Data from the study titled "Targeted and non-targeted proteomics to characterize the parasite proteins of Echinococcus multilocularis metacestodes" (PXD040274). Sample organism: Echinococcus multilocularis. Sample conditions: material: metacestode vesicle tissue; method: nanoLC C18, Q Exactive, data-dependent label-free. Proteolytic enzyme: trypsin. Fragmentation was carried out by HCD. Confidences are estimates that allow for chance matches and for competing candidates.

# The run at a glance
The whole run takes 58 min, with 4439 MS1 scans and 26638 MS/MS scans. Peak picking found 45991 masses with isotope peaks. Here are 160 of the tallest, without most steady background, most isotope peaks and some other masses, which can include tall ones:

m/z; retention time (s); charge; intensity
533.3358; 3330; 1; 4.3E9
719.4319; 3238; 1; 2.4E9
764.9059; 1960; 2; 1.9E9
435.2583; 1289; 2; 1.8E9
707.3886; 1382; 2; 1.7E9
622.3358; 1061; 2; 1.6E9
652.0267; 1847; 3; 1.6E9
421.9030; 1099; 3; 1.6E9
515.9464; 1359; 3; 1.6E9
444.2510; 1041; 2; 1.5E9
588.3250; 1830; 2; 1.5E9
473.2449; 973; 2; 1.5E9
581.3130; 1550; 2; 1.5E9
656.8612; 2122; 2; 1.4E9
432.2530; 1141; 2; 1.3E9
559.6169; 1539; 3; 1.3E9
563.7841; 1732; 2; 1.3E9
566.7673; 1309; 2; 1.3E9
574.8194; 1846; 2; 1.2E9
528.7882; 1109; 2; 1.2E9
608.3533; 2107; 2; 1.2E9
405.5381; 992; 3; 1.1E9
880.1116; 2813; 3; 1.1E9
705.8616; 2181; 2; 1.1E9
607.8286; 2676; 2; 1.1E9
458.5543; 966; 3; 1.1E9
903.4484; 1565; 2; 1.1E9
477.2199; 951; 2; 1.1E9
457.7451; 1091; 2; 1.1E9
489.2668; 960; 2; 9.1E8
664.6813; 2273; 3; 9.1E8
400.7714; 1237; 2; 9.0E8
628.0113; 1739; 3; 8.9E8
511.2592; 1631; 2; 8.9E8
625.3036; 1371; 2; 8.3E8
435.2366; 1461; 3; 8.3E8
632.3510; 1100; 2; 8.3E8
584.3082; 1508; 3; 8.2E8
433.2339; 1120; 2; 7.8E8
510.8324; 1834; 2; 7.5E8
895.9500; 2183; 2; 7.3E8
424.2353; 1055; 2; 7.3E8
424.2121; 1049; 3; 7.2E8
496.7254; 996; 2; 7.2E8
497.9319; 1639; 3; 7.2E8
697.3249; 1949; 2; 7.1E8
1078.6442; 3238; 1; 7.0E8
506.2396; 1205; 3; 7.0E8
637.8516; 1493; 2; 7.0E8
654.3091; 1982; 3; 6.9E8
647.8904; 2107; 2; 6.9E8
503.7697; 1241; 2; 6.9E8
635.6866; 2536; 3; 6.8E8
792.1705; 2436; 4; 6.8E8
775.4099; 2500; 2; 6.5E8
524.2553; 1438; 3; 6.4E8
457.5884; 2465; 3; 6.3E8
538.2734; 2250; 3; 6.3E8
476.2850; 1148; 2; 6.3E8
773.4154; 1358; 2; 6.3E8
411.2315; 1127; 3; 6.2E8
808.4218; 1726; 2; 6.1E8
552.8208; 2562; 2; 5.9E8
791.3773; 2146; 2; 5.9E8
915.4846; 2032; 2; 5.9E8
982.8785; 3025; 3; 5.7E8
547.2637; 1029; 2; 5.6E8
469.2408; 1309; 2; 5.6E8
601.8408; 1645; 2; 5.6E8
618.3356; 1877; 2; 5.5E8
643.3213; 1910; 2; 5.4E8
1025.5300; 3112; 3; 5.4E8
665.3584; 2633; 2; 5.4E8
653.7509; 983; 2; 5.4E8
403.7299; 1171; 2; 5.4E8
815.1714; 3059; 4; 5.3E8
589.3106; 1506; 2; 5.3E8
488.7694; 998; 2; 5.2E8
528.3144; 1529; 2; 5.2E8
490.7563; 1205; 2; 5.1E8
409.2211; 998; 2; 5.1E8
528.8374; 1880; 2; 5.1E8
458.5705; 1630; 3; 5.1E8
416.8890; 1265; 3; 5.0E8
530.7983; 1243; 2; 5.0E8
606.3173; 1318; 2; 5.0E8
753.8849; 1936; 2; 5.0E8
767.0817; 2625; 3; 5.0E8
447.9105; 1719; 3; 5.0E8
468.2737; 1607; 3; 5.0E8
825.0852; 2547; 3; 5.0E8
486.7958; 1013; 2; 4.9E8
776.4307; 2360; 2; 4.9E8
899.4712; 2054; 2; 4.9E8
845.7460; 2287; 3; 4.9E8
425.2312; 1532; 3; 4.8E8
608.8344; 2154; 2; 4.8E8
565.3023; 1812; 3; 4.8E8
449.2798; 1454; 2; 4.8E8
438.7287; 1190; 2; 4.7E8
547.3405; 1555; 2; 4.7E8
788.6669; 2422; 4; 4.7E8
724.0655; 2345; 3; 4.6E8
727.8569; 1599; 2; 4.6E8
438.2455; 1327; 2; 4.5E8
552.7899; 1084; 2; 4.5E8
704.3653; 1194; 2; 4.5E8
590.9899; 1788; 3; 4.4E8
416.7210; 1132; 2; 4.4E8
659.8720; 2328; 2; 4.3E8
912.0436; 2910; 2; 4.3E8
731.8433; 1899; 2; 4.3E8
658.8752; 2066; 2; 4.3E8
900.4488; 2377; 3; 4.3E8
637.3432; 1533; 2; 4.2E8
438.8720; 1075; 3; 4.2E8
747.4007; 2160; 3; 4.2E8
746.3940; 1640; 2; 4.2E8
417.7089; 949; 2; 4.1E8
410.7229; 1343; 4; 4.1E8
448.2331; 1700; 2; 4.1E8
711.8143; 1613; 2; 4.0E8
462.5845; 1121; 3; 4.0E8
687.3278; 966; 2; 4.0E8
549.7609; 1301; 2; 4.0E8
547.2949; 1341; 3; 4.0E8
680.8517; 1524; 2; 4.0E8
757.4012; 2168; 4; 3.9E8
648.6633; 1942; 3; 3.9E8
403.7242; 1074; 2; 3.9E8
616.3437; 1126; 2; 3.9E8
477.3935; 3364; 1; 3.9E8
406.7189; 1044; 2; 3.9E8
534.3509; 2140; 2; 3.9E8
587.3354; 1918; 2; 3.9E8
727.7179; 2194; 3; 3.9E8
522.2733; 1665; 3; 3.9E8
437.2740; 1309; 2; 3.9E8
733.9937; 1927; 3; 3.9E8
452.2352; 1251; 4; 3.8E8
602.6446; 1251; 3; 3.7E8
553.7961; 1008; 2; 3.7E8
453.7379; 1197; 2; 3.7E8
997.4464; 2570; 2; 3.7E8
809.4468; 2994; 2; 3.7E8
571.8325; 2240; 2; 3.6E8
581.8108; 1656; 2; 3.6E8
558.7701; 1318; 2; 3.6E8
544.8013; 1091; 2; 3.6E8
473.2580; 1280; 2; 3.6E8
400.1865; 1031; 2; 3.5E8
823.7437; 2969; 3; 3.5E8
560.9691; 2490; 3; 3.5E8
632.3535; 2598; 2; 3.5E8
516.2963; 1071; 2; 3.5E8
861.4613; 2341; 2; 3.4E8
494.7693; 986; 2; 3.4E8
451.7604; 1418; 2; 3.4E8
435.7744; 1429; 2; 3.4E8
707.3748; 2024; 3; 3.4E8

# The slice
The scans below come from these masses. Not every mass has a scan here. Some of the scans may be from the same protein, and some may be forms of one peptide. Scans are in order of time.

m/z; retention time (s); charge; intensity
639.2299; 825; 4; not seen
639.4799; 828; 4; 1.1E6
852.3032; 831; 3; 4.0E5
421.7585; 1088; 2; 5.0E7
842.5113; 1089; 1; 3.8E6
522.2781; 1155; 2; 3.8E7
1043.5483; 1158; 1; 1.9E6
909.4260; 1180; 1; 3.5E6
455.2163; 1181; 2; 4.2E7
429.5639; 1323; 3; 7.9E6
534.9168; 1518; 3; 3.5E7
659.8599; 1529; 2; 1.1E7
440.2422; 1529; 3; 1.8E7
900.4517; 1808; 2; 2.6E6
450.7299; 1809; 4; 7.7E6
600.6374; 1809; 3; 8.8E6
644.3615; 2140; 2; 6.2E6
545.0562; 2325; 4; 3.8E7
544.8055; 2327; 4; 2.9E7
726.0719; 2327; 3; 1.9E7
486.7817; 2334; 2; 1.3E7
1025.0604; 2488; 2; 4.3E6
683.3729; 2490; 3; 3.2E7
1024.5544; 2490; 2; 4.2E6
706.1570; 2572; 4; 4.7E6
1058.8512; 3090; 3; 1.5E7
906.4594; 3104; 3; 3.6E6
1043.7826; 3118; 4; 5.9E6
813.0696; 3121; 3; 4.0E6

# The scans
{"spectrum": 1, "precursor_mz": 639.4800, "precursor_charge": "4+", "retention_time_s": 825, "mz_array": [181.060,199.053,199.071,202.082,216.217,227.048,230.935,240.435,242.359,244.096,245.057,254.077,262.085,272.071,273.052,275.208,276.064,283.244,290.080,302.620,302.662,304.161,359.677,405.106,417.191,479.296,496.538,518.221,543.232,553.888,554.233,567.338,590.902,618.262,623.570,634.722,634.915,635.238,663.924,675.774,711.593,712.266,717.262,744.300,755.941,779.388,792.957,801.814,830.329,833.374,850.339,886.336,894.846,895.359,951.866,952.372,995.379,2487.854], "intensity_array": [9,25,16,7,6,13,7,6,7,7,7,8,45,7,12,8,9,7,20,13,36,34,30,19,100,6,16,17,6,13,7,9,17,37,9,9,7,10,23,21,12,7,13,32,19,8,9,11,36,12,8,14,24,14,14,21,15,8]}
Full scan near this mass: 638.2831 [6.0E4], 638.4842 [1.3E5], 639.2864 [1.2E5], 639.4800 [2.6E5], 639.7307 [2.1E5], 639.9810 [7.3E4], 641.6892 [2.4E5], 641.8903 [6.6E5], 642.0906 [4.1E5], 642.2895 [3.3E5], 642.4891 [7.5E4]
Putative IDs:
* C[Carbamidomethyl]EDC[Carbamidomethyl]SNEGDHDAESDDREEER as its M+1 isotope: very strong, 99%
Source protein: Regulator of microtubule dynamics protein (EmuJ_000197450, A0A087W0V1)
Labelled peaks:
- 202.082: int SN
- 262.085: a2+
- 272.071: b2-H2O+
- 276.064: int DC[Carbamidomethyl]
- 290.080: b2+
- 304.161: y2+
- 359.677: y5++
- 405.106: b3+
- 417.191: y6++
- 496.538: y12+++
- 518.221: y8++
- 553.888: y14+++
- 618.262: y10++
- 634.722: parent-H2O++++
- 634.915: y16+++
- 663.924: y17+++
- 675.774: y11++
- 717.262: y18+++
- 744.300: y12++
- 801.814: y13++
- 830.329: y14++
- 833.374: y6+
- 886.336: y15-NH3++
- 894.846: y15++
- 951.866: y16++
- 952.372: y16++ M+1
- 995.379: y17++

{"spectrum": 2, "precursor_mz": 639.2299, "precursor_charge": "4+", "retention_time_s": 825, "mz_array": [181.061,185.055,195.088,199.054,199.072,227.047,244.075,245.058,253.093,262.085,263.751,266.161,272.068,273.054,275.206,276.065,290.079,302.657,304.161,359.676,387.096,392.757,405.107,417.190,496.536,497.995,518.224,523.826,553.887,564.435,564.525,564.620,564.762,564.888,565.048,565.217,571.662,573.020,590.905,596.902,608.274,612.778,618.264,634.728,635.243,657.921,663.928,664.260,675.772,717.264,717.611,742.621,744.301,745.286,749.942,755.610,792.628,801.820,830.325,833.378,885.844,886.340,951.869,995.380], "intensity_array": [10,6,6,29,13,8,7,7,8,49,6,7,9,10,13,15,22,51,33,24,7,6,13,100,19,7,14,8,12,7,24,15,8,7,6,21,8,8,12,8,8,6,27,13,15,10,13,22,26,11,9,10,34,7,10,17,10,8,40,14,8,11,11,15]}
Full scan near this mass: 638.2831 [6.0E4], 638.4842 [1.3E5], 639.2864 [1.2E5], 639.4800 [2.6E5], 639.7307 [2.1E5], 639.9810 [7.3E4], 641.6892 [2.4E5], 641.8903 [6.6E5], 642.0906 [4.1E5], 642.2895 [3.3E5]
Putative IDs:
* C[Carbamidomethyl]EDC[Carbamidomethyl]SNEGDHDAESDDREEER: very strong, 99%
Source protein: Regulator of microtubule dynamics protein (EmuJ_000197450, A0A087W0V1)
Labelled peaks:
- 253.093: int DH
- 262.085: a2+
- 272.068: b2-H2O+
- 276.065: int DC[Carbamidomethyl]
- 290.079: b2+
- 304.161: y2+
- 359.676: y5++
- 387.096: b3-H2O+
- 405.107: b3+
- 417.190: y6++
- 496.536: y12+++
- 518.224: y8++
- 553.887: y14+++
- 596.902: y15+++
- 618.264: y10++
- 634.728: parent-H2O++++
- 663.928: y17+++
- 664.260: y17+++ M+1
- 675.772: y11++
- 717.264: y18+++
- 744.301: y12++
- 755.610: y19+++
- 801.820: y13++
- 830.325: y14++
- 833.378: y6+
- 885.844: y15-H2O++
- 886.340: y15-NH3++
- 951.869: y16++
- 995.380: y17++

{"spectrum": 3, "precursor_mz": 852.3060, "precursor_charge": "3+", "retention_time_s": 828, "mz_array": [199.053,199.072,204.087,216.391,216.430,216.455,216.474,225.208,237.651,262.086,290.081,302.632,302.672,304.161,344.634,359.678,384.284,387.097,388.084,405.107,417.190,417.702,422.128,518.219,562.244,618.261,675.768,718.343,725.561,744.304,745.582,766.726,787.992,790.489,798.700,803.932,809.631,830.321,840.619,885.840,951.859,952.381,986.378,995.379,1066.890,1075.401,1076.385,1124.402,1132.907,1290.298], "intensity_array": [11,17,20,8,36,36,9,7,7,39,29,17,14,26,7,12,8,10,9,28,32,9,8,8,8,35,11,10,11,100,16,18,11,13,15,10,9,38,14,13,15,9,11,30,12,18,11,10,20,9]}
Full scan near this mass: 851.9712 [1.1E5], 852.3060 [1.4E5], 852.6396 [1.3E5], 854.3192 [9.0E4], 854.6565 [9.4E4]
Putative IDs:
* C[Carbamidomethyl]EDC[Carbamidomethyl]SNEGDHDAESDDREEER as its M+1 isotope: very strong, 99%
Source protein: Regulator of microtubule dynamics protein (EmuJ_000197450, A0A087W0V1)
Labelled peaks:
- 262.086: a2+
- 290.081: b2+
- 304.161: y2+
- 359.678: y5++
- 387.097: b3-H2O+
- 405.107: b3+
- 417.190: y6++
- 518.219: y8++
- 562.244: y4+
- 618.261: y10++
- 675.768: y11++
- 718.343: y5+
- 744.304: y12++
- 830.321: y14++
- 885.840: y15-H2O++
- 951.859: y16++
- 986.378: y17-H2O++
- 995.379: y17++
- 1066.890: y18-NH3++
- 1075.401: y18++
- 1124.402: y19-NH3++
- 1132.907: y19++

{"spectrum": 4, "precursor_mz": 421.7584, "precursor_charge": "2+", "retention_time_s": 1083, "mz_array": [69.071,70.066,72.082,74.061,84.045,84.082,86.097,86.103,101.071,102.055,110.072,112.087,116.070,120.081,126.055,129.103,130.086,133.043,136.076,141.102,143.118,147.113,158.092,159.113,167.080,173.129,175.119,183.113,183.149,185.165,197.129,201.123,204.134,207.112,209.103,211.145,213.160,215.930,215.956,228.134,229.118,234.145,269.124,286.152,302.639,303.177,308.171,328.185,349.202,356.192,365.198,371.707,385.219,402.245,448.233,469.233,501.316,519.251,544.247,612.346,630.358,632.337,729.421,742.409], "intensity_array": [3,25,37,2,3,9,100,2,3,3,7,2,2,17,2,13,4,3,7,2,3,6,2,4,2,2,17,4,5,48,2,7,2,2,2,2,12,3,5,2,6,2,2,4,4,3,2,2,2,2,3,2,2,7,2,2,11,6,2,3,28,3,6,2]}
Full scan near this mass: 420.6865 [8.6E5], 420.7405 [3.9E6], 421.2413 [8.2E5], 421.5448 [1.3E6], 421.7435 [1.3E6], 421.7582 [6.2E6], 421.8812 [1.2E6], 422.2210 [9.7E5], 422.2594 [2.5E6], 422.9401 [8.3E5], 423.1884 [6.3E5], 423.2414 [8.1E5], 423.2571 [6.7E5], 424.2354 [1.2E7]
Putative IDs:
* IVEVVQR: very strong, 99%
Source protein: Small ribosomal subunit protein eS1 (EmuJ_001011600, A0A068YJF4)
Labelled peaks:
- 72.082: imm V
- 84.045: imm E-H2O
- 86.097: imm L/I
- 101.071: imm Q
- 102.055: imm E
- 112.087: imm R-NH3
- 158.092: y1-NH3+
- 175.119: y1+
- 185.165: a2+
- 201.123: int VE-CO
- 213.160: b2+
- 228.134: int VQ
- 229.118: int VE
- 286.152: y2-NH3+
- 303.177: y2+
- 328.185: int VEV
- 385.219: y3-NH3+
- 402.245: y3+
- 501.316: y4+
- 612.346: y5-H2O+
- 630.358: y5+
- 729.421: y6+

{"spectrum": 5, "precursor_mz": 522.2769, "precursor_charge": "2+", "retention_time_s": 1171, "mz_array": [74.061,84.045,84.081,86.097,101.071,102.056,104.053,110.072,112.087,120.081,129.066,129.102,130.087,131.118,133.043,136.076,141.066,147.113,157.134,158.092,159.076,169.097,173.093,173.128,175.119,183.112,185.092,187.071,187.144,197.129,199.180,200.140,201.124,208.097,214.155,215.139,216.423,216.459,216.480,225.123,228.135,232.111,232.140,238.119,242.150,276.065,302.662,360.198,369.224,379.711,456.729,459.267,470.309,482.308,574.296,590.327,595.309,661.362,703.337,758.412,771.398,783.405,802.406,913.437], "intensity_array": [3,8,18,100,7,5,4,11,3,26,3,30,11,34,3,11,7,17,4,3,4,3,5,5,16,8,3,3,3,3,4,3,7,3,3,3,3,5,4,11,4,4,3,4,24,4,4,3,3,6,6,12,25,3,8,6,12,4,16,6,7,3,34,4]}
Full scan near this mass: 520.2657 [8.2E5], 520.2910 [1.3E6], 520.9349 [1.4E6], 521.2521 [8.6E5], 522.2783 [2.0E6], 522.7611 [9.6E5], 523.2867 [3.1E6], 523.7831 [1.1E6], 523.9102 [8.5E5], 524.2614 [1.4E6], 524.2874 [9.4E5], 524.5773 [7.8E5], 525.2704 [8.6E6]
Putative IDs:
* LQVEDVQGR: very strong, 99%
Source protein: Small ribosomal subunit protein eS1 (EmuJ_001011600, A0A068YJF4)
Labelled peaks:
- 84.045: imm E-H2O
- 86.097: imm L/I
- 101.071: imm Q
- 102.056: imm E
- 112.087: imm R-NH3
- 158.092: y1-NH3+
- 175.119: y1+
- 214.155: a2+
- 225.123: b2-NH3+
- 232.140: y2+
- 242.150: b2+
- 360.198: y3+
- 456.729: y8-H2O++
- 459.267: y4+
- 574.296: y5+
- 703.337: y6+
- 802.406: y7+
- 913.437: y8-NH3+

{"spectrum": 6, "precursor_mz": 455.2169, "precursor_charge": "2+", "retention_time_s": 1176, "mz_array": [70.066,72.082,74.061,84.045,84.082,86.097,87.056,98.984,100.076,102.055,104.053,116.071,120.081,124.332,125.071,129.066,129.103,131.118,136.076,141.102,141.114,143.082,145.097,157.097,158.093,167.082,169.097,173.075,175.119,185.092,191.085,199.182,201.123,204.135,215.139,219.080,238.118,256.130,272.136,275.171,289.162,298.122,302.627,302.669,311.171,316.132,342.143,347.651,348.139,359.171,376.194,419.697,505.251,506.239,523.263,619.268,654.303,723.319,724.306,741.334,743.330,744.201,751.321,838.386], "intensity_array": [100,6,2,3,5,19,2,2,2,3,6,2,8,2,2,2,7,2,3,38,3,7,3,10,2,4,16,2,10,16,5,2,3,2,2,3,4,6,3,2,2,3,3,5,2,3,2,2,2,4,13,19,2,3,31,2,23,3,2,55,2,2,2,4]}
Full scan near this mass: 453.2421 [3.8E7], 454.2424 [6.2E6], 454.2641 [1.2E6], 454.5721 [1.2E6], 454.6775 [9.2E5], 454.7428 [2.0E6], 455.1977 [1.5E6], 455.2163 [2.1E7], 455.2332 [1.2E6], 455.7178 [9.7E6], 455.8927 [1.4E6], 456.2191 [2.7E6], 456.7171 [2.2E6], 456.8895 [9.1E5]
Putative IDs:
* APSMFSNR: very strong, 99%
Source protein: Small ribosomal subunit protein eS1 (EmuJ_001011600, A0A068YJF4)
Labelled peaks:
- 70.066: imm P
- 87.056: imm N
- 104.053: imm M
- 120.081: imm F
- 141.102: a2+
- 157.097: int PS-CO
- 158.093: y1-NH3+
- 167.082: int PS-H2O
- 169.097: b2+
- 175.119: y1+
- 185.092: int PS
- 191.085: int SM-CO
- 219.080: int SM
- 238.118: b3-H2O+
- 256.130: b3+
- 272.136: y2-NH3+
- 289.162: y2+
- 298.122: int PSM-H2O
- 316.132: int PSM
- 359.171: y3-NH3+
- 376.194: y3+
- 419.697: y7++
- 505.251: y4-H2O+
- 506.239: y4-NH3+
- 523.263: y4+
- 654.303: y5+
- 723.319: y6-H2O+
- 724.306: y6-NH3+
- 741.334: y6+
- 838.386: y7+

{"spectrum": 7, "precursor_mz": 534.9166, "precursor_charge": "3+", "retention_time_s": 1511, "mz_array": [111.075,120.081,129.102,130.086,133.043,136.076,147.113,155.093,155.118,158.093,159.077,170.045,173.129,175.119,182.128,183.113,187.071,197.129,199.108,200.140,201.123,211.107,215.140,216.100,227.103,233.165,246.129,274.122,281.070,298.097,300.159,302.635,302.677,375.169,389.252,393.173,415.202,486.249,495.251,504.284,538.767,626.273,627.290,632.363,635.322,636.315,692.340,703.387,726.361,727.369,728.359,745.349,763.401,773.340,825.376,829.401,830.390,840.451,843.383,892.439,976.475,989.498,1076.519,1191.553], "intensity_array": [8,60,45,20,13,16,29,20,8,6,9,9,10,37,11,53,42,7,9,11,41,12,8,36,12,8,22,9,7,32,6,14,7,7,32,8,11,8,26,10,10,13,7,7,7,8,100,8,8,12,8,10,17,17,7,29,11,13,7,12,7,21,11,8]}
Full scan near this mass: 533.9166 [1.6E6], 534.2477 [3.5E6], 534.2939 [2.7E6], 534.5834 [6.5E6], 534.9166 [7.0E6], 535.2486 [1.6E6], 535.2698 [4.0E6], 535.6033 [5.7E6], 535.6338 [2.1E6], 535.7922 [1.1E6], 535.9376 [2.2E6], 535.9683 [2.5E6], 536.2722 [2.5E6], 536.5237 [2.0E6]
Putative IDs:
* HC[Carbamidomethyl]LTNFHGMDLTR as its M+1 isotope: very strong, 99%
Source protein: Small ribosomal subunit protein eS1 (EmuJ_001011600, A0A068YJF4)
Labelled peaks:
- 120.081: imm F
- 133.043: imm C(cam)
- 158.093: y1-NH3+
- 175.119: y1+
- 298.097: b2+
- 375.169: int C[Carbamidomethyl]LT
- 389.252: y3+
- 393.173: b3-H2O+
- 415.202: y7++
- 504.284: y4+
- 626.273: b5+
- 635.322: y5+
- 692.340: y6+
- 745.349: a6+
- 773.340: b6+
- 829.401: y7+
- 976.475: y8+
- 1191.553: y10+

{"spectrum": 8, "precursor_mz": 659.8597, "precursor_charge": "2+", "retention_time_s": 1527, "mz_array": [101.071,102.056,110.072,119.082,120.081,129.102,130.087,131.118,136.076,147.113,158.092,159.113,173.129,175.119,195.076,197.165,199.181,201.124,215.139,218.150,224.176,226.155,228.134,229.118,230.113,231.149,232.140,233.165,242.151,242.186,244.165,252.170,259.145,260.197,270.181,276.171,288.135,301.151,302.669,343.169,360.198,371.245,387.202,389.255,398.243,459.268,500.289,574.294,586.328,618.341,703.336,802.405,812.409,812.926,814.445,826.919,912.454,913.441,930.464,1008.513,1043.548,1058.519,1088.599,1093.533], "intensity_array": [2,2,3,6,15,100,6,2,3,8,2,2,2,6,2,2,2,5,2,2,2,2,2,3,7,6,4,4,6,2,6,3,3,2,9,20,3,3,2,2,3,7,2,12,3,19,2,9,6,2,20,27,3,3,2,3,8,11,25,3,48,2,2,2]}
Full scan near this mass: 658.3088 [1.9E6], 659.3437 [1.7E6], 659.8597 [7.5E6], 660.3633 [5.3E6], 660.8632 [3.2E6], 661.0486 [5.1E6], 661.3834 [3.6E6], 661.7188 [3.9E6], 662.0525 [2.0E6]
Relative to scan 5, this peptide measures about 275.17 Da heavier. Shared peaks include scan 5's y1+, y2+, y3+, y4+, y5+, y6+ and y7+.
Putative IDs:
* FKLQVEDVQGR: very strong, 99%
Source protein: Small ribosomal subunit protein eS1 (EmuJ_001011600, A0A068YJF4)
Labelled peaks:
- 101.071: imm Q
- 102.056: imm E
- 120.081: imm F
- 158.092: y1-NH3+
- 175.119: y1+
- 201.124: int VE-CO
- 228.134: int QV
- 229.118: int VE
- 232.140: y2+
- 242.151: int LQ
- 242.186: int KL
- 259.145: b2-NH3+
- 276.171: b2+
- 343.169: y3-NH3+
- 360.198: y3+
- 371.245: b3-H2O+
- 389.255: b3+
- 459.268: y4+
- 500.289: b4-NH3+
- 574.294: y5+
- 586.328: y10++
- 703.336: y6+
- 802.405: y7+
- 912.454: y8-H2O+
- 913.441: y8-NH3+
- 930.464: y8+
- 1043.548: y9+

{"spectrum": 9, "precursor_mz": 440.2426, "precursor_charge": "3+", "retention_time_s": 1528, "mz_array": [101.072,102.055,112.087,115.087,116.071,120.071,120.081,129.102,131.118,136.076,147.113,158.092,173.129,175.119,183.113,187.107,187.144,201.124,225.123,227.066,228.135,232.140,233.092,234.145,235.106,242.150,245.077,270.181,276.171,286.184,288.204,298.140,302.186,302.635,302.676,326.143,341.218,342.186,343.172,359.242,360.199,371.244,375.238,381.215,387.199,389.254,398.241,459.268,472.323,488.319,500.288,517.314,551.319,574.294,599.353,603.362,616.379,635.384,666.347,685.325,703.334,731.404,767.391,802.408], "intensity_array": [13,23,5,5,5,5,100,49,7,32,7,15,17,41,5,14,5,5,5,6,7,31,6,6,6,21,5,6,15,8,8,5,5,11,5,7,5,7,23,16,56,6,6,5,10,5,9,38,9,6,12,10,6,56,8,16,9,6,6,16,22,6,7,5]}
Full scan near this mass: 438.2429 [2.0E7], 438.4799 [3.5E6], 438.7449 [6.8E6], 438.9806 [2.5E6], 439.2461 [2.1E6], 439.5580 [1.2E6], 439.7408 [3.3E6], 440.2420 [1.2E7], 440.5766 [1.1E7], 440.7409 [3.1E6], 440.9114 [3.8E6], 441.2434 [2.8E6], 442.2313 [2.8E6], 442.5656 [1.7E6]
Same neutral mass as scan 8, in a different charge state and at about the same time. Recurring here: that scan's b3+, y1+, y2+, y3+, y4+, y5+, y6+ and y7+.
Putative IDs:
* FKLQVEDVQGR: very strong, 98%
Source protein: Small ribosomal subunit protein eS1 (EmuJ_001011600, A0A068YJF4)
Labelled peaks:
- 101.072: imm Q
- 102.055: imm E
- 112.087: imm R-NH3
- 120.081: imm F
- 158.092: y1-NH3+
- 175.119: y1+
- 227.066: int ED-H2O
- 228.135: int QV
- 232.140: y2+
- 242.150: int LQ
- 245.077: int ED
- 276.171: b2+
- 341.218: int LQV
- 342.186: y3-H2O+
- 343.172: y3-NH3+
- 360.199: y3+
- 371.244: b3-H2O+
- 389.254: b3+
- 459.268: y4+
- 500.288: b4-NH3+
- 517.314: b4+
- 574.294: y5+
- 599.353: b5-NH3+
- 616.379: b5+
- 685.325: y6-H2O+
- 703.334: y6+
- 802.408: y7+

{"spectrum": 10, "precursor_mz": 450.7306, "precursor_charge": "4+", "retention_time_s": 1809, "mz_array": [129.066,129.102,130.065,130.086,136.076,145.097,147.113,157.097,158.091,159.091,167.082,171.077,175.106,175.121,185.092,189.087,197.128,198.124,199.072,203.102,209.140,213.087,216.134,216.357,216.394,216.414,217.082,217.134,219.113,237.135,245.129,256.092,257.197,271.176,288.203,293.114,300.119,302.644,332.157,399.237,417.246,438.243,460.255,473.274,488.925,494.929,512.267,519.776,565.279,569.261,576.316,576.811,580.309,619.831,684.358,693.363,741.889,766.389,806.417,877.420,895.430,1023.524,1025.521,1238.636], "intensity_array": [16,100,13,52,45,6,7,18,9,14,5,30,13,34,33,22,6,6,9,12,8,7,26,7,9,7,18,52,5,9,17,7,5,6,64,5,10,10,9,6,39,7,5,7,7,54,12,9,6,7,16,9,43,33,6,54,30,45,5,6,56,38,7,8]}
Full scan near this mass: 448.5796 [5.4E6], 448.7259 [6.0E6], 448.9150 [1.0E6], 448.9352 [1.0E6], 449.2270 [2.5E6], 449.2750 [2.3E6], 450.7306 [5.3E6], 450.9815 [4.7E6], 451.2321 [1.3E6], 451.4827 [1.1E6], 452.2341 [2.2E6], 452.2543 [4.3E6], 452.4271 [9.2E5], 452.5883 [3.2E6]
Putative IDs:
* TTDPFSKKEWYELR: very strong, 99%
Source protein: Small ribosomal subunit protein eS1 (EmuJ_001011600, A0A068YJF4)
Labelled peaks:
- 136.076: imm Y
- 158.091: y1-NH3+
- 159.091: imm W
- 175.106: a2+
- 175.121: y1+
- 185.092: b2-H2O+
- 189.087: int TD-CO
- 198.124: int SK-H2O
- 199.072: int TD-H2O
- 203.102: b2+
- 213.087: int DP
- 216.134: int SK
- 217.082: int TD
- 217.134: int PF-CO
- 245.129: int PF
- 257.197: int KK
- 271.176: y2-NH3+
- 288.203: y2+
- 293.114: int YE
- 300.119: b3-H2O+
- 399.237: y3-H2O+
- 417.246: y3+
- 460.255: int PFSK
- 473.274: int SKKE
- 494.929: y11+++
- 512.267: y7++
- 576.316: y8++
- 580.309: y4+
- 619.831: y9++
- 684.358: y10-H2O++
- 693.363: y10++
- 741.889: y11++
- 766.389: y5+
- 877.420: y6-H2O+
- 895.430: y6+
- 1023.524: y7+

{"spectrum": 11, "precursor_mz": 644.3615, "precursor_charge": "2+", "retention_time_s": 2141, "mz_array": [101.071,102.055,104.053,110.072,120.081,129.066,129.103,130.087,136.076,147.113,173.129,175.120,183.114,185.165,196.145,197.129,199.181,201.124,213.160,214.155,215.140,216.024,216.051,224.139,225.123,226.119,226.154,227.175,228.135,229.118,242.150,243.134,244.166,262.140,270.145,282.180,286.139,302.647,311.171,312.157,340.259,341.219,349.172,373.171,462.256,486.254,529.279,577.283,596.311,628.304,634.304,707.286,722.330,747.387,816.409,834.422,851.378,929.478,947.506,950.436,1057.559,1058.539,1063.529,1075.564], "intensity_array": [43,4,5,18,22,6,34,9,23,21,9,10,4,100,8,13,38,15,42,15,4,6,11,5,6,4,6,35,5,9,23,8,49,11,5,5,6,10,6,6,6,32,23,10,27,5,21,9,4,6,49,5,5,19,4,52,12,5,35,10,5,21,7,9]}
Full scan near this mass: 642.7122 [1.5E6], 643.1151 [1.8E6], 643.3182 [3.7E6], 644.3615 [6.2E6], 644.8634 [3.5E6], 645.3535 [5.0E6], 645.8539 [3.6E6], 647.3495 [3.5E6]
Putative IDs:
* VIQLSLGDLSDK: very strong, 99%
Source protein: Small ribosomal subunit protein eS1 (EmuJ_001011600, A0A068YJF4)
Labelled peaks:
- 101.071: imm Q
- 129.103: y1-H2O+
- 130.087: y1-NH3+
- 147.113: y1+
- 173.129: int LS-CO
- 183.114: int LS-H2O
- 185.165: a2+
- 201.124: int LS
- 213.160: b2+
- 214.155: int IQ-CO
- 229.118: int DL
- 242.150: int IQ
- 262.140: y2+
- 286.139: int LGD
- 341.219: b3+
- 349.172: y3+
- 373.171: int SLGD
- 462.256: y4+
- 529.279: y10-H2O++
- 577.283: y5+
- 634.304: y6+
- 747.387: y7+
- 816.409: y8-H2O+
- 834.422: y8+
- 947.506: y9+
- 1057.559: y10-H2O+
- 1058.539: y10-NH3+
- 1075.564: y10+

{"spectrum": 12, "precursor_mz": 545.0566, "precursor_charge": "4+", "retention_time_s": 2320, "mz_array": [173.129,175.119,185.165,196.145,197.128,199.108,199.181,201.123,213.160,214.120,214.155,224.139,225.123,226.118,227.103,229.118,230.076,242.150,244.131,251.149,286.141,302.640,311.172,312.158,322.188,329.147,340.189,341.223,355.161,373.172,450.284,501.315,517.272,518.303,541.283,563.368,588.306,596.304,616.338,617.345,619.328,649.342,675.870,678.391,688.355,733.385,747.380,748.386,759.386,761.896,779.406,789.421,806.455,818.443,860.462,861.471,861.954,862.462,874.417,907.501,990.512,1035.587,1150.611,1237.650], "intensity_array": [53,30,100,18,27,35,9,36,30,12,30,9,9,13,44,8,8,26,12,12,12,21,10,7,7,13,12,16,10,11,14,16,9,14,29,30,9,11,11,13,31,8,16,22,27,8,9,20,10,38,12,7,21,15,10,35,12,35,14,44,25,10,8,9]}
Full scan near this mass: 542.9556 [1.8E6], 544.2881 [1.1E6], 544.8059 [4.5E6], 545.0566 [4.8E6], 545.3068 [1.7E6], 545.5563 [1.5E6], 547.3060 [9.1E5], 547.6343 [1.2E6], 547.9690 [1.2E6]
Putative IDs:
* VIQLSLGDLSDKTQDIFRK as its M+1 isotope: very strong, 99%
Source protein: Small ribosomal subunit protein eS1 (EmuJ_001011600, A0A068YJF4)
Labelled peaks:
- 185.165: a2+
- 213.160: b2+
- 286.141: int LGD
- 341.223: b3+
- 373.172: int SLGD
- 450.284: y3+
- 518.303: y8++
- 563.368: y4+
- 619.328: y10++
- 675.870: y11++
- 678.391: y5+
- 733.385: y12++
- 761.896: y13++
- 789.421: y6-NH3+
- 806.455: y6+
- 818.443: y14++
- 861.954: y15++
- 862.462: y15++ M+1
- 907.501: y7+
- 1035.587: y8+
- 1150.611: y9+
- 1237.650: y10+

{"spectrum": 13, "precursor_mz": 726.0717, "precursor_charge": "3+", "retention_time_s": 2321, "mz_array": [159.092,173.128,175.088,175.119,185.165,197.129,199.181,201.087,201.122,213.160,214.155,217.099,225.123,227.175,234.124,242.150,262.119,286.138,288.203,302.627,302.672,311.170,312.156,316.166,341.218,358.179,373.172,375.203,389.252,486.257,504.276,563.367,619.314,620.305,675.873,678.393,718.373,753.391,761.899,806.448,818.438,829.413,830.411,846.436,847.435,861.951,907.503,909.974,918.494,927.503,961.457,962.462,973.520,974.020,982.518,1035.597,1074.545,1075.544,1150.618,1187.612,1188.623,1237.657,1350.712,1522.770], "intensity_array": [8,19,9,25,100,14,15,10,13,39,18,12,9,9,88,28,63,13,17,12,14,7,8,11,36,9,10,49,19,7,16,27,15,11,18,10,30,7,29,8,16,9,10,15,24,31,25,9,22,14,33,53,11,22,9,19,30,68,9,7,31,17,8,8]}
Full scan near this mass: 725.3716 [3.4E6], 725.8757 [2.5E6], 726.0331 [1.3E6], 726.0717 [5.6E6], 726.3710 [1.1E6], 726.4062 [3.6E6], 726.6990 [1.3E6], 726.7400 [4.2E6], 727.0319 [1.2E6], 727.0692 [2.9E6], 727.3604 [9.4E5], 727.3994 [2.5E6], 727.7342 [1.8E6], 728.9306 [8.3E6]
Against scan 11, this peptide measures about 888.48 Da heavier. Recurring here: scan 11's b2+ and b3+. Moved by the same mass: scan 11's y1+ to 1035.597 (y8+ here), y2+ to 1150.618 (y9+ here), y3+ to 1237.657 (y10+ here), y4+ to 1350.712 (y11+ here), y6+ to 1522.770 (y13+ here).
Putative IDs:
* VIQLSLGDLSDKTQDIFRK: very strong, 99%
Source protein: Small ribosomal subunit protein eS1 (EmuJ_001011600, A0A068YJF4)
Labelled peaks:
- 185.165: a2+
- 213.160: b2+
- 286.138: int LGD
- 341.218: b3+
- 373.172: int SLGD
- 563.367: y4+
- 675.873: y11++
- 678.393: y5+
- 753.391: y13-NH3++
- 761.899: y13++
- 806.448: y6+
- 818.438: y14++
- 861.951: y15++
- 907.503: y7+
- 909.974: y16-NH3++
- 918.494: y16++
- 973.520: y17-H2O++
- 974.020: y17-NH3++
- 982.518: y17++
- 1035.597: y8+
- 1150.618: y9+
- 1237.657: y10+
- 1350.712: y11+
- 1522.770: y13+
Apparently also in the isolation window: NFIIDQVDDTLR (2+), giving y1+ 175.119, b2+ 262.119, y2+ 288.203, b3+ 375.203, y3+ 389.252, y4+ 504.276, y6+ 718.373, y7+ 846.436, y8+ 961.457, y9+ 1074.545

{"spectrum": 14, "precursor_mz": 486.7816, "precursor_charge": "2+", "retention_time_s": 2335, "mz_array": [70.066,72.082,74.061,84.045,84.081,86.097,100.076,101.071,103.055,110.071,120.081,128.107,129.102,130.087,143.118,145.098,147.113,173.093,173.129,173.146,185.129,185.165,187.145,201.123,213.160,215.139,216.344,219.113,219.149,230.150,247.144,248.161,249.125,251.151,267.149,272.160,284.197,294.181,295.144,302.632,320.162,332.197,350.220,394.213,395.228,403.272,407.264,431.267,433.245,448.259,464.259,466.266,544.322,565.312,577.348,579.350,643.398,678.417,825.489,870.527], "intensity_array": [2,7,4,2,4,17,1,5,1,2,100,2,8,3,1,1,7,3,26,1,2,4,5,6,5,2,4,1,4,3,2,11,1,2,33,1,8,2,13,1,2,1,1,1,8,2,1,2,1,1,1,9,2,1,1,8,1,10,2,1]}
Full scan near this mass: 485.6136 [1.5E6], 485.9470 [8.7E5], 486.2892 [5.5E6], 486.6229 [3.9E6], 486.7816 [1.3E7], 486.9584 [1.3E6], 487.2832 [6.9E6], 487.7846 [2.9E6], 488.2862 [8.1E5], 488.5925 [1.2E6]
Putative IDs:
* FFVIAFTK: very strong, 99%
Source protein: Small ribosomal subunit protein eS1 (EmuJ_001011600, A0A068YJF4)
Labelled peaks:
- 72.082: imm V
- 74.061: imm T
- 84.081: imm K-NH3
- 86.097: imm L/I
- 120.081: imm F
- 129.102: y1-H2O+
- 130.087: y1-NH3+
- 147.113: y1+
- 185.129: int IA
- 185.165: int VI-CO
- 213.160: int VI
- 219.113: int AF
- 219.149: int FV-CO
- 230.150: y2-H2O+
- 247.144: int FV
- 248.161: y2+
- 249.125: int FT
- 267.149: a2+
- 284.197: int VIA
- 295.144: b2+
- 320.162: int AFT
- 332.197: int IAF
- 394.213: b3+
- 395.228: y3+
- 431.267: int FVIA
- 433.245: int IAFT
- 448.259: y4-H2O+
- 466.266: y4+
- 579.350: y5+
- 678.417: y6+
- 825.489: y7+
Apparently also in the isolation window: TVATLTGGIVHLFK (3+), giving b2+ 201.123, b3+ 272.160, y2+ 294.181, y3+ 407.264, y4+ 544.322, y5+ 643.398

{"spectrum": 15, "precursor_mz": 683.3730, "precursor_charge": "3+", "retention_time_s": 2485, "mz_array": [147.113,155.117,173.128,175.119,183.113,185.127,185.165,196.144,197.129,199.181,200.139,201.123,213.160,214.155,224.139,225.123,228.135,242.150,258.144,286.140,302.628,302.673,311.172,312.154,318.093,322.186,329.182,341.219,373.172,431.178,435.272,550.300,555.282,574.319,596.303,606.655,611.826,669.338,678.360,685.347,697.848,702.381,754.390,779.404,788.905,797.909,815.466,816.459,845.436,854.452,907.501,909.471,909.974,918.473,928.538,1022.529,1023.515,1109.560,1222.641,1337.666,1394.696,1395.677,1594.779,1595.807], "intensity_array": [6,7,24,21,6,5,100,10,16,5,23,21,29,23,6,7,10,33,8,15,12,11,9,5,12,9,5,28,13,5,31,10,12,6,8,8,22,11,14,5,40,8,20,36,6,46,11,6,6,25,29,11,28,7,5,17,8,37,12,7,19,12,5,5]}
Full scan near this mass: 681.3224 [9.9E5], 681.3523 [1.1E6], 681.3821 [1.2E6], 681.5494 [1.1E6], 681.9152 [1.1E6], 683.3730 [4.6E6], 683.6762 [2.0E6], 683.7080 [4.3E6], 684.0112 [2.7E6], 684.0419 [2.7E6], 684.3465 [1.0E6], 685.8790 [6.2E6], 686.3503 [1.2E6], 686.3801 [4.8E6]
Relative to scan 13, the neutral mass is about 128.10 Da lighter. The peaks in common include that scan's b2+ and b3+. Shifted by that mass: that scan's y4+ to 435.272 (y3+ here), y5+ to 550.300 (y4+ here), y6+ to 678.360 (y5+ here), y7+ to 779.404 (y6+ here), y8+ to 907.501 (y7+ here).
Putative IDs:
* VIQLSLGDLSDKTQDIFR: very strong, 99%
Source protein: Small ribosomal subunit protein eS1 (EmuJ_001011600, A0A068YJF4)
Labelled peaks:
- 173.128: int LS-CO
- 175.119: y1+
- 183.113: int LS-H2O
- 185.165: a2+
- 201.123: int LS
- 213.160: b2+
- 214.155: int IQ-CO
- 242.150: int IQ
- 258.144: int SLG
- 286.140: int LGD
- 311.172: int QLS-H2O
- 322.186: y2+
- 329.182: int QLS
- 341.219: b3+
- 373.172: int SLGD
- 431.178: int DLSD
- 435.272: y3+
- 550.300: y4+
- 555.282: y9++
- 611.826: y10++
- 669.338: y11++
- 678.360: y5+
- 697.848: y12++
- 754.390: y13++
- 779.404: y6+
- 788.905: y14-H2O++
- 797.909: y14++
- 845.436: y15-H2O++
- 854.452: y15++
- 907.501: y7+
- 909.471: y16-H2O++
- 909.974: y16-NH3++
- 918.473: y16++
- 1022.529: y8+
- 1109.560: y9+
- 1222.641: y10+
- 1337.666: y11+
- 1394.696: y12+

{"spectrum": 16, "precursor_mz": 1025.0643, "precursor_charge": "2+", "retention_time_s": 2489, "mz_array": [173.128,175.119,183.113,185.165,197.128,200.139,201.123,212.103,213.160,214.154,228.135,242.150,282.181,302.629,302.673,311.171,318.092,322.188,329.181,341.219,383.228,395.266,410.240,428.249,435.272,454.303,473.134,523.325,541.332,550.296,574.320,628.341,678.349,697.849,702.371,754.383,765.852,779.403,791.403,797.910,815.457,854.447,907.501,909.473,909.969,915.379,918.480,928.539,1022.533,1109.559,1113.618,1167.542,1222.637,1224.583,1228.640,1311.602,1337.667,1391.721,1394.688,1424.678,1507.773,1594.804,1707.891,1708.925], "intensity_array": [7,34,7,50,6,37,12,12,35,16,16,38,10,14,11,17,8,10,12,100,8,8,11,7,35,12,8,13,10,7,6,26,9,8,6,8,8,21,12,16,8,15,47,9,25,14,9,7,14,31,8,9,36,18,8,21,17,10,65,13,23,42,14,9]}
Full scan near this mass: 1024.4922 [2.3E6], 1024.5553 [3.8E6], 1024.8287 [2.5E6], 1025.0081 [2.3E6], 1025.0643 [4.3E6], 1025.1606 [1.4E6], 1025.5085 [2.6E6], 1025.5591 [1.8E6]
Putative IDs:
* VIQLSLGDLSDKTQDIFR as its M+1 isotope: strong, 90%
Source protein: Small ribosomal subunit protein eS1 (EmuJ_001011600, A0A068YJF4)
Labelled peaks:
- 173.128: int LS-CO
- 175.119: y1+
- 183.113: int LS-H2O
- 185.165: a2+
- 201.123: int LS
- 213.160: b2+
- 214.154: int IQ-CO
- 242.150: int IQ
- 311.171: int QLS-H2O
- 322.188: y2+
- 329.181: int QLS
- 341.219: b3+
- 435.272: y3+
- 454.303: b4+
- 523.325: b5-H2O+
- 541.332: b5+
- 550.296: y4+
- 697.849: y12++
- 779.403: y6+
- 797.910: y14++
- 854.447: y15++
- 907.501: y7+
- 909.473: y16-H2O++
- 909.969: y16-NH3++
- 918.480: y16++
- 1022.533: y8+
- 1109.559: y9+
- 1222.637: y10+
- 1337.667: y11+
- 1394.688: y12+
- 1507.773: y13+
- 1594.804: y14+
- 1707.891: y15+
- 1708.925: b16-H2O+

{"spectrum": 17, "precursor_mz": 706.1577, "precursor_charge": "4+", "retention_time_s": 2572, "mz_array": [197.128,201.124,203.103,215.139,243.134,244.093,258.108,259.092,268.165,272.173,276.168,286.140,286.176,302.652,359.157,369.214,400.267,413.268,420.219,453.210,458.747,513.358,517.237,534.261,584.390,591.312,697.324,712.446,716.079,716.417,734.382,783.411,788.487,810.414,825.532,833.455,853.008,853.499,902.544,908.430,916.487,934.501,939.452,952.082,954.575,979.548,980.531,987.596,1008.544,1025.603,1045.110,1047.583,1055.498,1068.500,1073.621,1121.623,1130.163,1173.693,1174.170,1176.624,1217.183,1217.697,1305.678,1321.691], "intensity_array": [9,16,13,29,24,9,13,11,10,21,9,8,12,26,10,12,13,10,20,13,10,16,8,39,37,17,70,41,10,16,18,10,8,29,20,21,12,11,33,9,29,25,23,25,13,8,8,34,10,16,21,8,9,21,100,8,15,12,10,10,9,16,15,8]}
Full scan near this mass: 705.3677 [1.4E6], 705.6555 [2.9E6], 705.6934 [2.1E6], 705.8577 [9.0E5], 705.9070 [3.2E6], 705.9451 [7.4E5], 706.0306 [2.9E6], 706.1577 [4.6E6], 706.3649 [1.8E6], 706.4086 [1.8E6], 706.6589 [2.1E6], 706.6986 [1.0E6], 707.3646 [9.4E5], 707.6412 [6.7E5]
Putative IDs:
* ALTTSSIGDAVVERPALLAEIQALKPR as its M+2 isotope: very strong, 99%
Source protein: Regulator of microtubule dynamics protein (EmuJ_000197450, A0A087W0V1)
Labelled peaks:
- 197.128: int LT-H2O
- 201.124: int SI
- 203.103: int TT
- 215.139: int LT
- 243.134: int EI
- 244.093: int GDA
- 268.165: b3-H2O+
- 272.173: y2+
- 286.140: int IGD
- 286.176: b3+
- 369.214: b4-H2O+
- 400.267: y3+
- 413.268: y7++
- 584.390: y5+
- 712.446: y6+
- 716.079: y20+++
- 716.417: y20+++ M+1
- 788.487: y14++
- 825.532: y7+
- 853.008: y15++
- 902.544: y16++
- 952.082: y17++
- 954.575: y8+
- 987.596: y18++
- 1025.603: y9+
- 1045.110: y19++
- 1073.621: y20++
- 1130.163: y21++
- 1217.183: y23++

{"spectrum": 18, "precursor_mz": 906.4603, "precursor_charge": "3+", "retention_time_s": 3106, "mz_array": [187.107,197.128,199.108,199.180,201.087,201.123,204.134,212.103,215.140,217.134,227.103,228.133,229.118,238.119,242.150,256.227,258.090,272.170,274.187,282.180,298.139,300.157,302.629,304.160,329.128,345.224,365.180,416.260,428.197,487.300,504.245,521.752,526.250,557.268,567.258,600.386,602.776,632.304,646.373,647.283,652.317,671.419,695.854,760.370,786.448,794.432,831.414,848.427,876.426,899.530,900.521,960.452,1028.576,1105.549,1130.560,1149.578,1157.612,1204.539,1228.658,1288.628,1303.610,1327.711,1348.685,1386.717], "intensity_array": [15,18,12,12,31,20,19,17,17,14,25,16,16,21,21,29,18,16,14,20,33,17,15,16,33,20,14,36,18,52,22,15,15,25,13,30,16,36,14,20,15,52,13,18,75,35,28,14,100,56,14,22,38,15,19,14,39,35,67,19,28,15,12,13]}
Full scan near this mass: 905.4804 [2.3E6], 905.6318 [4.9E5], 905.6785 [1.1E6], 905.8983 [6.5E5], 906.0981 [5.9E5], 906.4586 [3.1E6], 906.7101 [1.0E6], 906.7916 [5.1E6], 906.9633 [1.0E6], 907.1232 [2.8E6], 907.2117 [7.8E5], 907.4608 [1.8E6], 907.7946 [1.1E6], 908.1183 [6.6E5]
Putative IDs:
* SVPPPPDQPFPC[Carbamidomethyl]AVAEELDALAAAVR: very strong, 99%
Source protein: Regulator of microtubule dynamics protein (EmuJ_000197450, A0A087W0V1)
Labelled peaks:
- 187.107: b2+
- 242.150: int AVA
- 274.187: y2+
- 300.157: int VAE
- 329.128: int PC[Carbamidomethyl]A
- 345.224: y3+
- 416.260: y4+
- 428.197: int PC[Carbamidomethyl]AV
- 487.300: y5+
- 504.245: int PPPPD
- 600.386: y6+
- 632.304: int PPPPDQ
- 671.419: y7+
- 786.448: y8+
- 899.530: y9+
- 1028.576: y10+
- 1157.612: y11+
- 1228.658: y12+
- 1327.711: y13+

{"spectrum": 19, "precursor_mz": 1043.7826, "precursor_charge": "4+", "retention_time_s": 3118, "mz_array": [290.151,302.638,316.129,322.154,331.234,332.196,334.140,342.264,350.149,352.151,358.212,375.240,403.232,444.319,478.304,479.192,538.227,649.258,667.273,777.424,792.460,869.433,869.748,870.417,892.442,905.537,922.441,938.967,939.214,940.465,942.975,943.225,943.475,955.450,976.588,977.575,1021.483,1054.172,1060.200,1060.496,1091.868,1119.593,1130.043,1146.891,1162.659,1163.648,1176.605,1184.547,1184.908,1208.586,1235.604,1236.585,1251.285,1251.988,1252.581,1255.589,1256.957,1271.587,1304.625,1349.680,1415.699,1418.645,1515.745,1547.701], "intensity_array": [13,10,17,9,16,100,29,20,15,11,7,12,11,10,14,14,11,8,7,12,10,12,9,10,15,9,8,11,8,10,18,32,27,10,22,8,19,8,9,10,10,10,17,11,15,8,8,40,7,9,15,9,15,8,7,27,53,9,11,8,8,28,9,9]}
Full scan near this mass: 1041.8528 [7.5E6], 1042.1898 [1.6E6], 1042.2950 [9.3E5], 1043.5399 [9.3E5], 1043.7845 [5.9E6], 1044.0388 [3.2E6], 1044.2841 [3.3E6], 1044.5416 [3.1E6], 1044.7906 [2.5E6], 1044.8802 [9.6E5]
Putative IDs:
* LFAAPPTTTLEEAMAEFLEAERLEPN[Deamidated]HWAINSIFLAK: very weak, 30%
* LFAAPPTTTLEEAMAEFLEAERLEPNHWAINSIFLAK as its M+1 isotope: very weak, 5%
Source protein: Regulator of microtubule dynamics protein (EmuJ_000197450, A0A087W0V1), if the peptide is right
Labelled peaks for the leading candidate:
- 290.151: int FAA
- 331.234: y3+
- 332.196: b3+
- 375.240: a4+
- 403.232: b4+
- 478.304: y4+
- 479.192: int MAEF
- 792.460: y7+
- 905.537: y8+
- 976.588: y9+
- 1162.659: y10+
- 1176.605: y20++
- 1415.699: y24++
- 1515.745: y26++

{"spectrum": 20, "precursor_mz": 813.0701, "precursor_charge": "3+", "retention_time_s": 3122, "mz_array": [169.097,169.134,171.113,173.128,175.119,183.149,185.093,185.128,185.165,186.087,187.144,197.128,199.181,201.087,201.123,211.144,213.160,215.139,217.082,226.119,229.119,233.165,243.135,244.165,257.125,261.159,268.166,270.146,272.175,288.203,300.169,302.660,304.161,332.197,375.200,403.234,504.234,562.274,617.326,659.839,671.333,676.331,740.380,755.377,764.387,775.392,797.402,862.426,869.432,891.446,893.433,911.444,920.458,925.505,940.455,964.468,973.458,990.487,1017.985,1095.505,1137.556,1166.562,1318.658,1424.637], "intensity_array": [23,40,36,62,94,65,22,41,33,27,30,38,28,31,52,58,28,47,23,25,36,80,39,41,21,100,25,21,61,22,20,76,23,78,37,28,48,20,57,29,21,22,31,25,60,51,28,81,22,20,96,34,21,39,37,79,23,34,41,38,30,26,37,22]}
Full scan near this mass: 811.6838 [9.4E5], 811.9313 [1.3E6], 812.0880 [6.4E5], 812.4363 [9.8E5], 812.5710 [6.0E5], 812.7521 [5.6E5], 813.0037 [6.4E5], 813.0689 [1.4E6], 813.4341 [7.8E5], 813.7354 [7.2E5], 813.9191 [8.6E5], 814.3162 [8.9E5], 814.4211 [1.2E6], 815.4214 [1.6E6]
Putative IDs:
* LFAAPPTTTLEEAMAEFLEAER: very strong, 99%
Source protein: Regulator of microtubule dynamics protein (EmuJ_000197450, A0A087W0V1)
Labelled peaks:
- 175.119: y1+
- 233.165: a2+
- 261.159: b2+
- 304.161: y2+
- 332.197: b3+
- 375.200: y3+
- 403.234: b4+
- 504.234: y4+
- 617.326: y5+
- 764.387: y6+
- 893.433: y7+
- 964.468: y8+
- 1017.985: y18++
- 1095.505: y9+
- 1166.562: y10+
- 1424.637: y12+

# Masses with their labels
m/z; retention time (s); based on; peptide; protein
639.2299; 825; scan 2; C[Carbamidomethyl]EDC[Carbamidomethyl]SNEGDHDAESDDREEER; Regulator of microtubule dynamics protein (A0A087W0V1)
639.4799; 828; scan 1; C[Carbamidomethyl]EDC[Carbamidomethyl]SNEGDHDAESDDREEER as its M+1 isotope; Regulator of microtubule dynamics protein (A0A087W0V1)
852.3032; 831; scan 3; C[Carbamidomethyl]EDC[Carbamidomethyl]SNEGDHDAESDDREEER as its M+1 isotope; Regulator of microtubule dynamics protein (A0A087W0V1)
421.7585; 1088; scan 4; IVEVVQR; Small ribosomal subunit protein eS1 (A0A068YJF4)
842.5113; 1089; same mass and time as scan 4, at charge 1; IVEVVQR; Small ribosomal subunit protein eS1 (A0A068YJF4)
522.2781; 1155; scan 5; LQVEDVQGR; Small ribosomal subunit protein eS1 (A0A068YJF4)
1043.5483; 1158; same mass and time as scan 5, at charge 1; LQVEDVQGR; Small ribosomal subunit protein eS1 (A0A068YJF4)
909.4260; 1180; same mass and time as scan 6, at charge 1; APSMFSNR; Small ribosomal subunit protein eS1 (A0A068YJF4)
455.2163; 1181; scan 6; APSMFSNR; Small ribosomal subunit protein eS1 (A0A068YJF4)
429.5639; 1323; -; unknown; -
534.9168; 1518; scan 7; HC[Carbamidomethyl]LTNFHGMDLTR as its M+1 isotope; Small ribosomal subunit protein eS1 (A0A068YJF4)
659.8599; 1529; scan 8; FKLQVEDVQGR; Small ribosomal subunit protein eS1 (A0A068YJF4)
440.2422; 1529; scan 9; FKLQVEDVQGR; Small ribosomal subunit protein eS1 (A0A068YJF4)
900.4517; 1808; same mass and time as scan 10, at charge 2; TTDPFSKKEWYELR; Small ribosomal subunit protein eS1 (A0A068YJF4)
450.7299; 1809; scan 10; TTDPFSKKEWYELR; Small ribosomal subunit protein eS1 (A0A068YJF4)
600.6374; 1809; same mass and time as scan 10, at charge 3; TTDPFSKKEWYELR; Small ribosomal subunit protein eS1 (A0A068YJF4)
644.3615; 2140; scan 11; VIQLSLGDLSDK; Small ribosomal subunit protein eS1 (A0A068YJF4)
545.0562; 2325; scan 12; VIQLSLGDLSDKTQDIFRK as its M+1 isotope; Small ribosomal subunit protein eS1 (A0A068YJF4)
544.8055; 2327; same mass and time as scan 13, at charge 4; VIQLSLGDLSDKTQDIFRK; Small ribosomal subunit protein eS1 (A0A068YJF4)
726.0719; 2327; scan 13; VIQLSLGDLSDKTQDIFRK; Small ribosomal subunit protein eS1 (A0A068YJF4)
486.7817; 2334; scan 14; FFVIAFTK; Small ribosomal subunit protein eS1 (A0A068YJF4)
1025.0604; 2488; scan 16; VIQLSLGDLSDKTQDIFR as its M+1 isotope; Small ribosomal subunit protein eS1 (A0A068YJF4)
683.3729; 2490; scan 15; VIQLSLGDLSDKTQDIFR; Small ribosomal subunit protein eS1 (A0A068YJF4)
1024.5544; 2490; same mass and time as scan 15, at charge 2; VIQLSLGDLSDKTQDIFR; Small ribosomal subunit protein eS1 (A0A068YJF4)
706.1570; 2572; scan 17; ALTTSSIGDAVVERPALLAEIQALKPR as its M+2 isotope; Regulator of microtubule dynamics protein (A0A087W0V1)
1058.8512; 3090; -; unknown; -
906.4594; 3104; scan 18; SVPPPPDQPFPC[Carbamidomethyl]AVAEELDALAAAVR; Regulator of microtubule dynamics protein (A0A087W0V1)
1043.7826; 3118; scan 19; LFAAPPTTTLEEAMAEFLEAERLEPN[Deamidated]HWAINSIFLAK (only a guess); Regulator of microtubule dynamics protein (A0A087W0V1), if the peptide is right
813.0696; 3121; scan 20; LFAAPPTTTLEEAMAEFLEAER; Regulator of microtubule dynamics protein (A0A087W0V1)

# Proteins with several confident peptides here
- Scans 1, 2, 3, 17, 18 and 20: 4 peptides of Regulator of microtubule dynamics protein (EmuJ_000197450, A0A087W0V1). These scans cover residues 21-46, 220-241 and 280-327 of its 334 residues. Scan 19 may belong here too.
- Scans 4, 5, 6, 7, 8, 9, 10, 11, 12, 13, 14, 15 and 16: 10 peptides of Small ribosomal subunit protein eS1 (EmuJ_001011600, A0A068YJF4). These scans cover residues 31-52, 76-118, 148-155 and 178-184 of its 243 residues.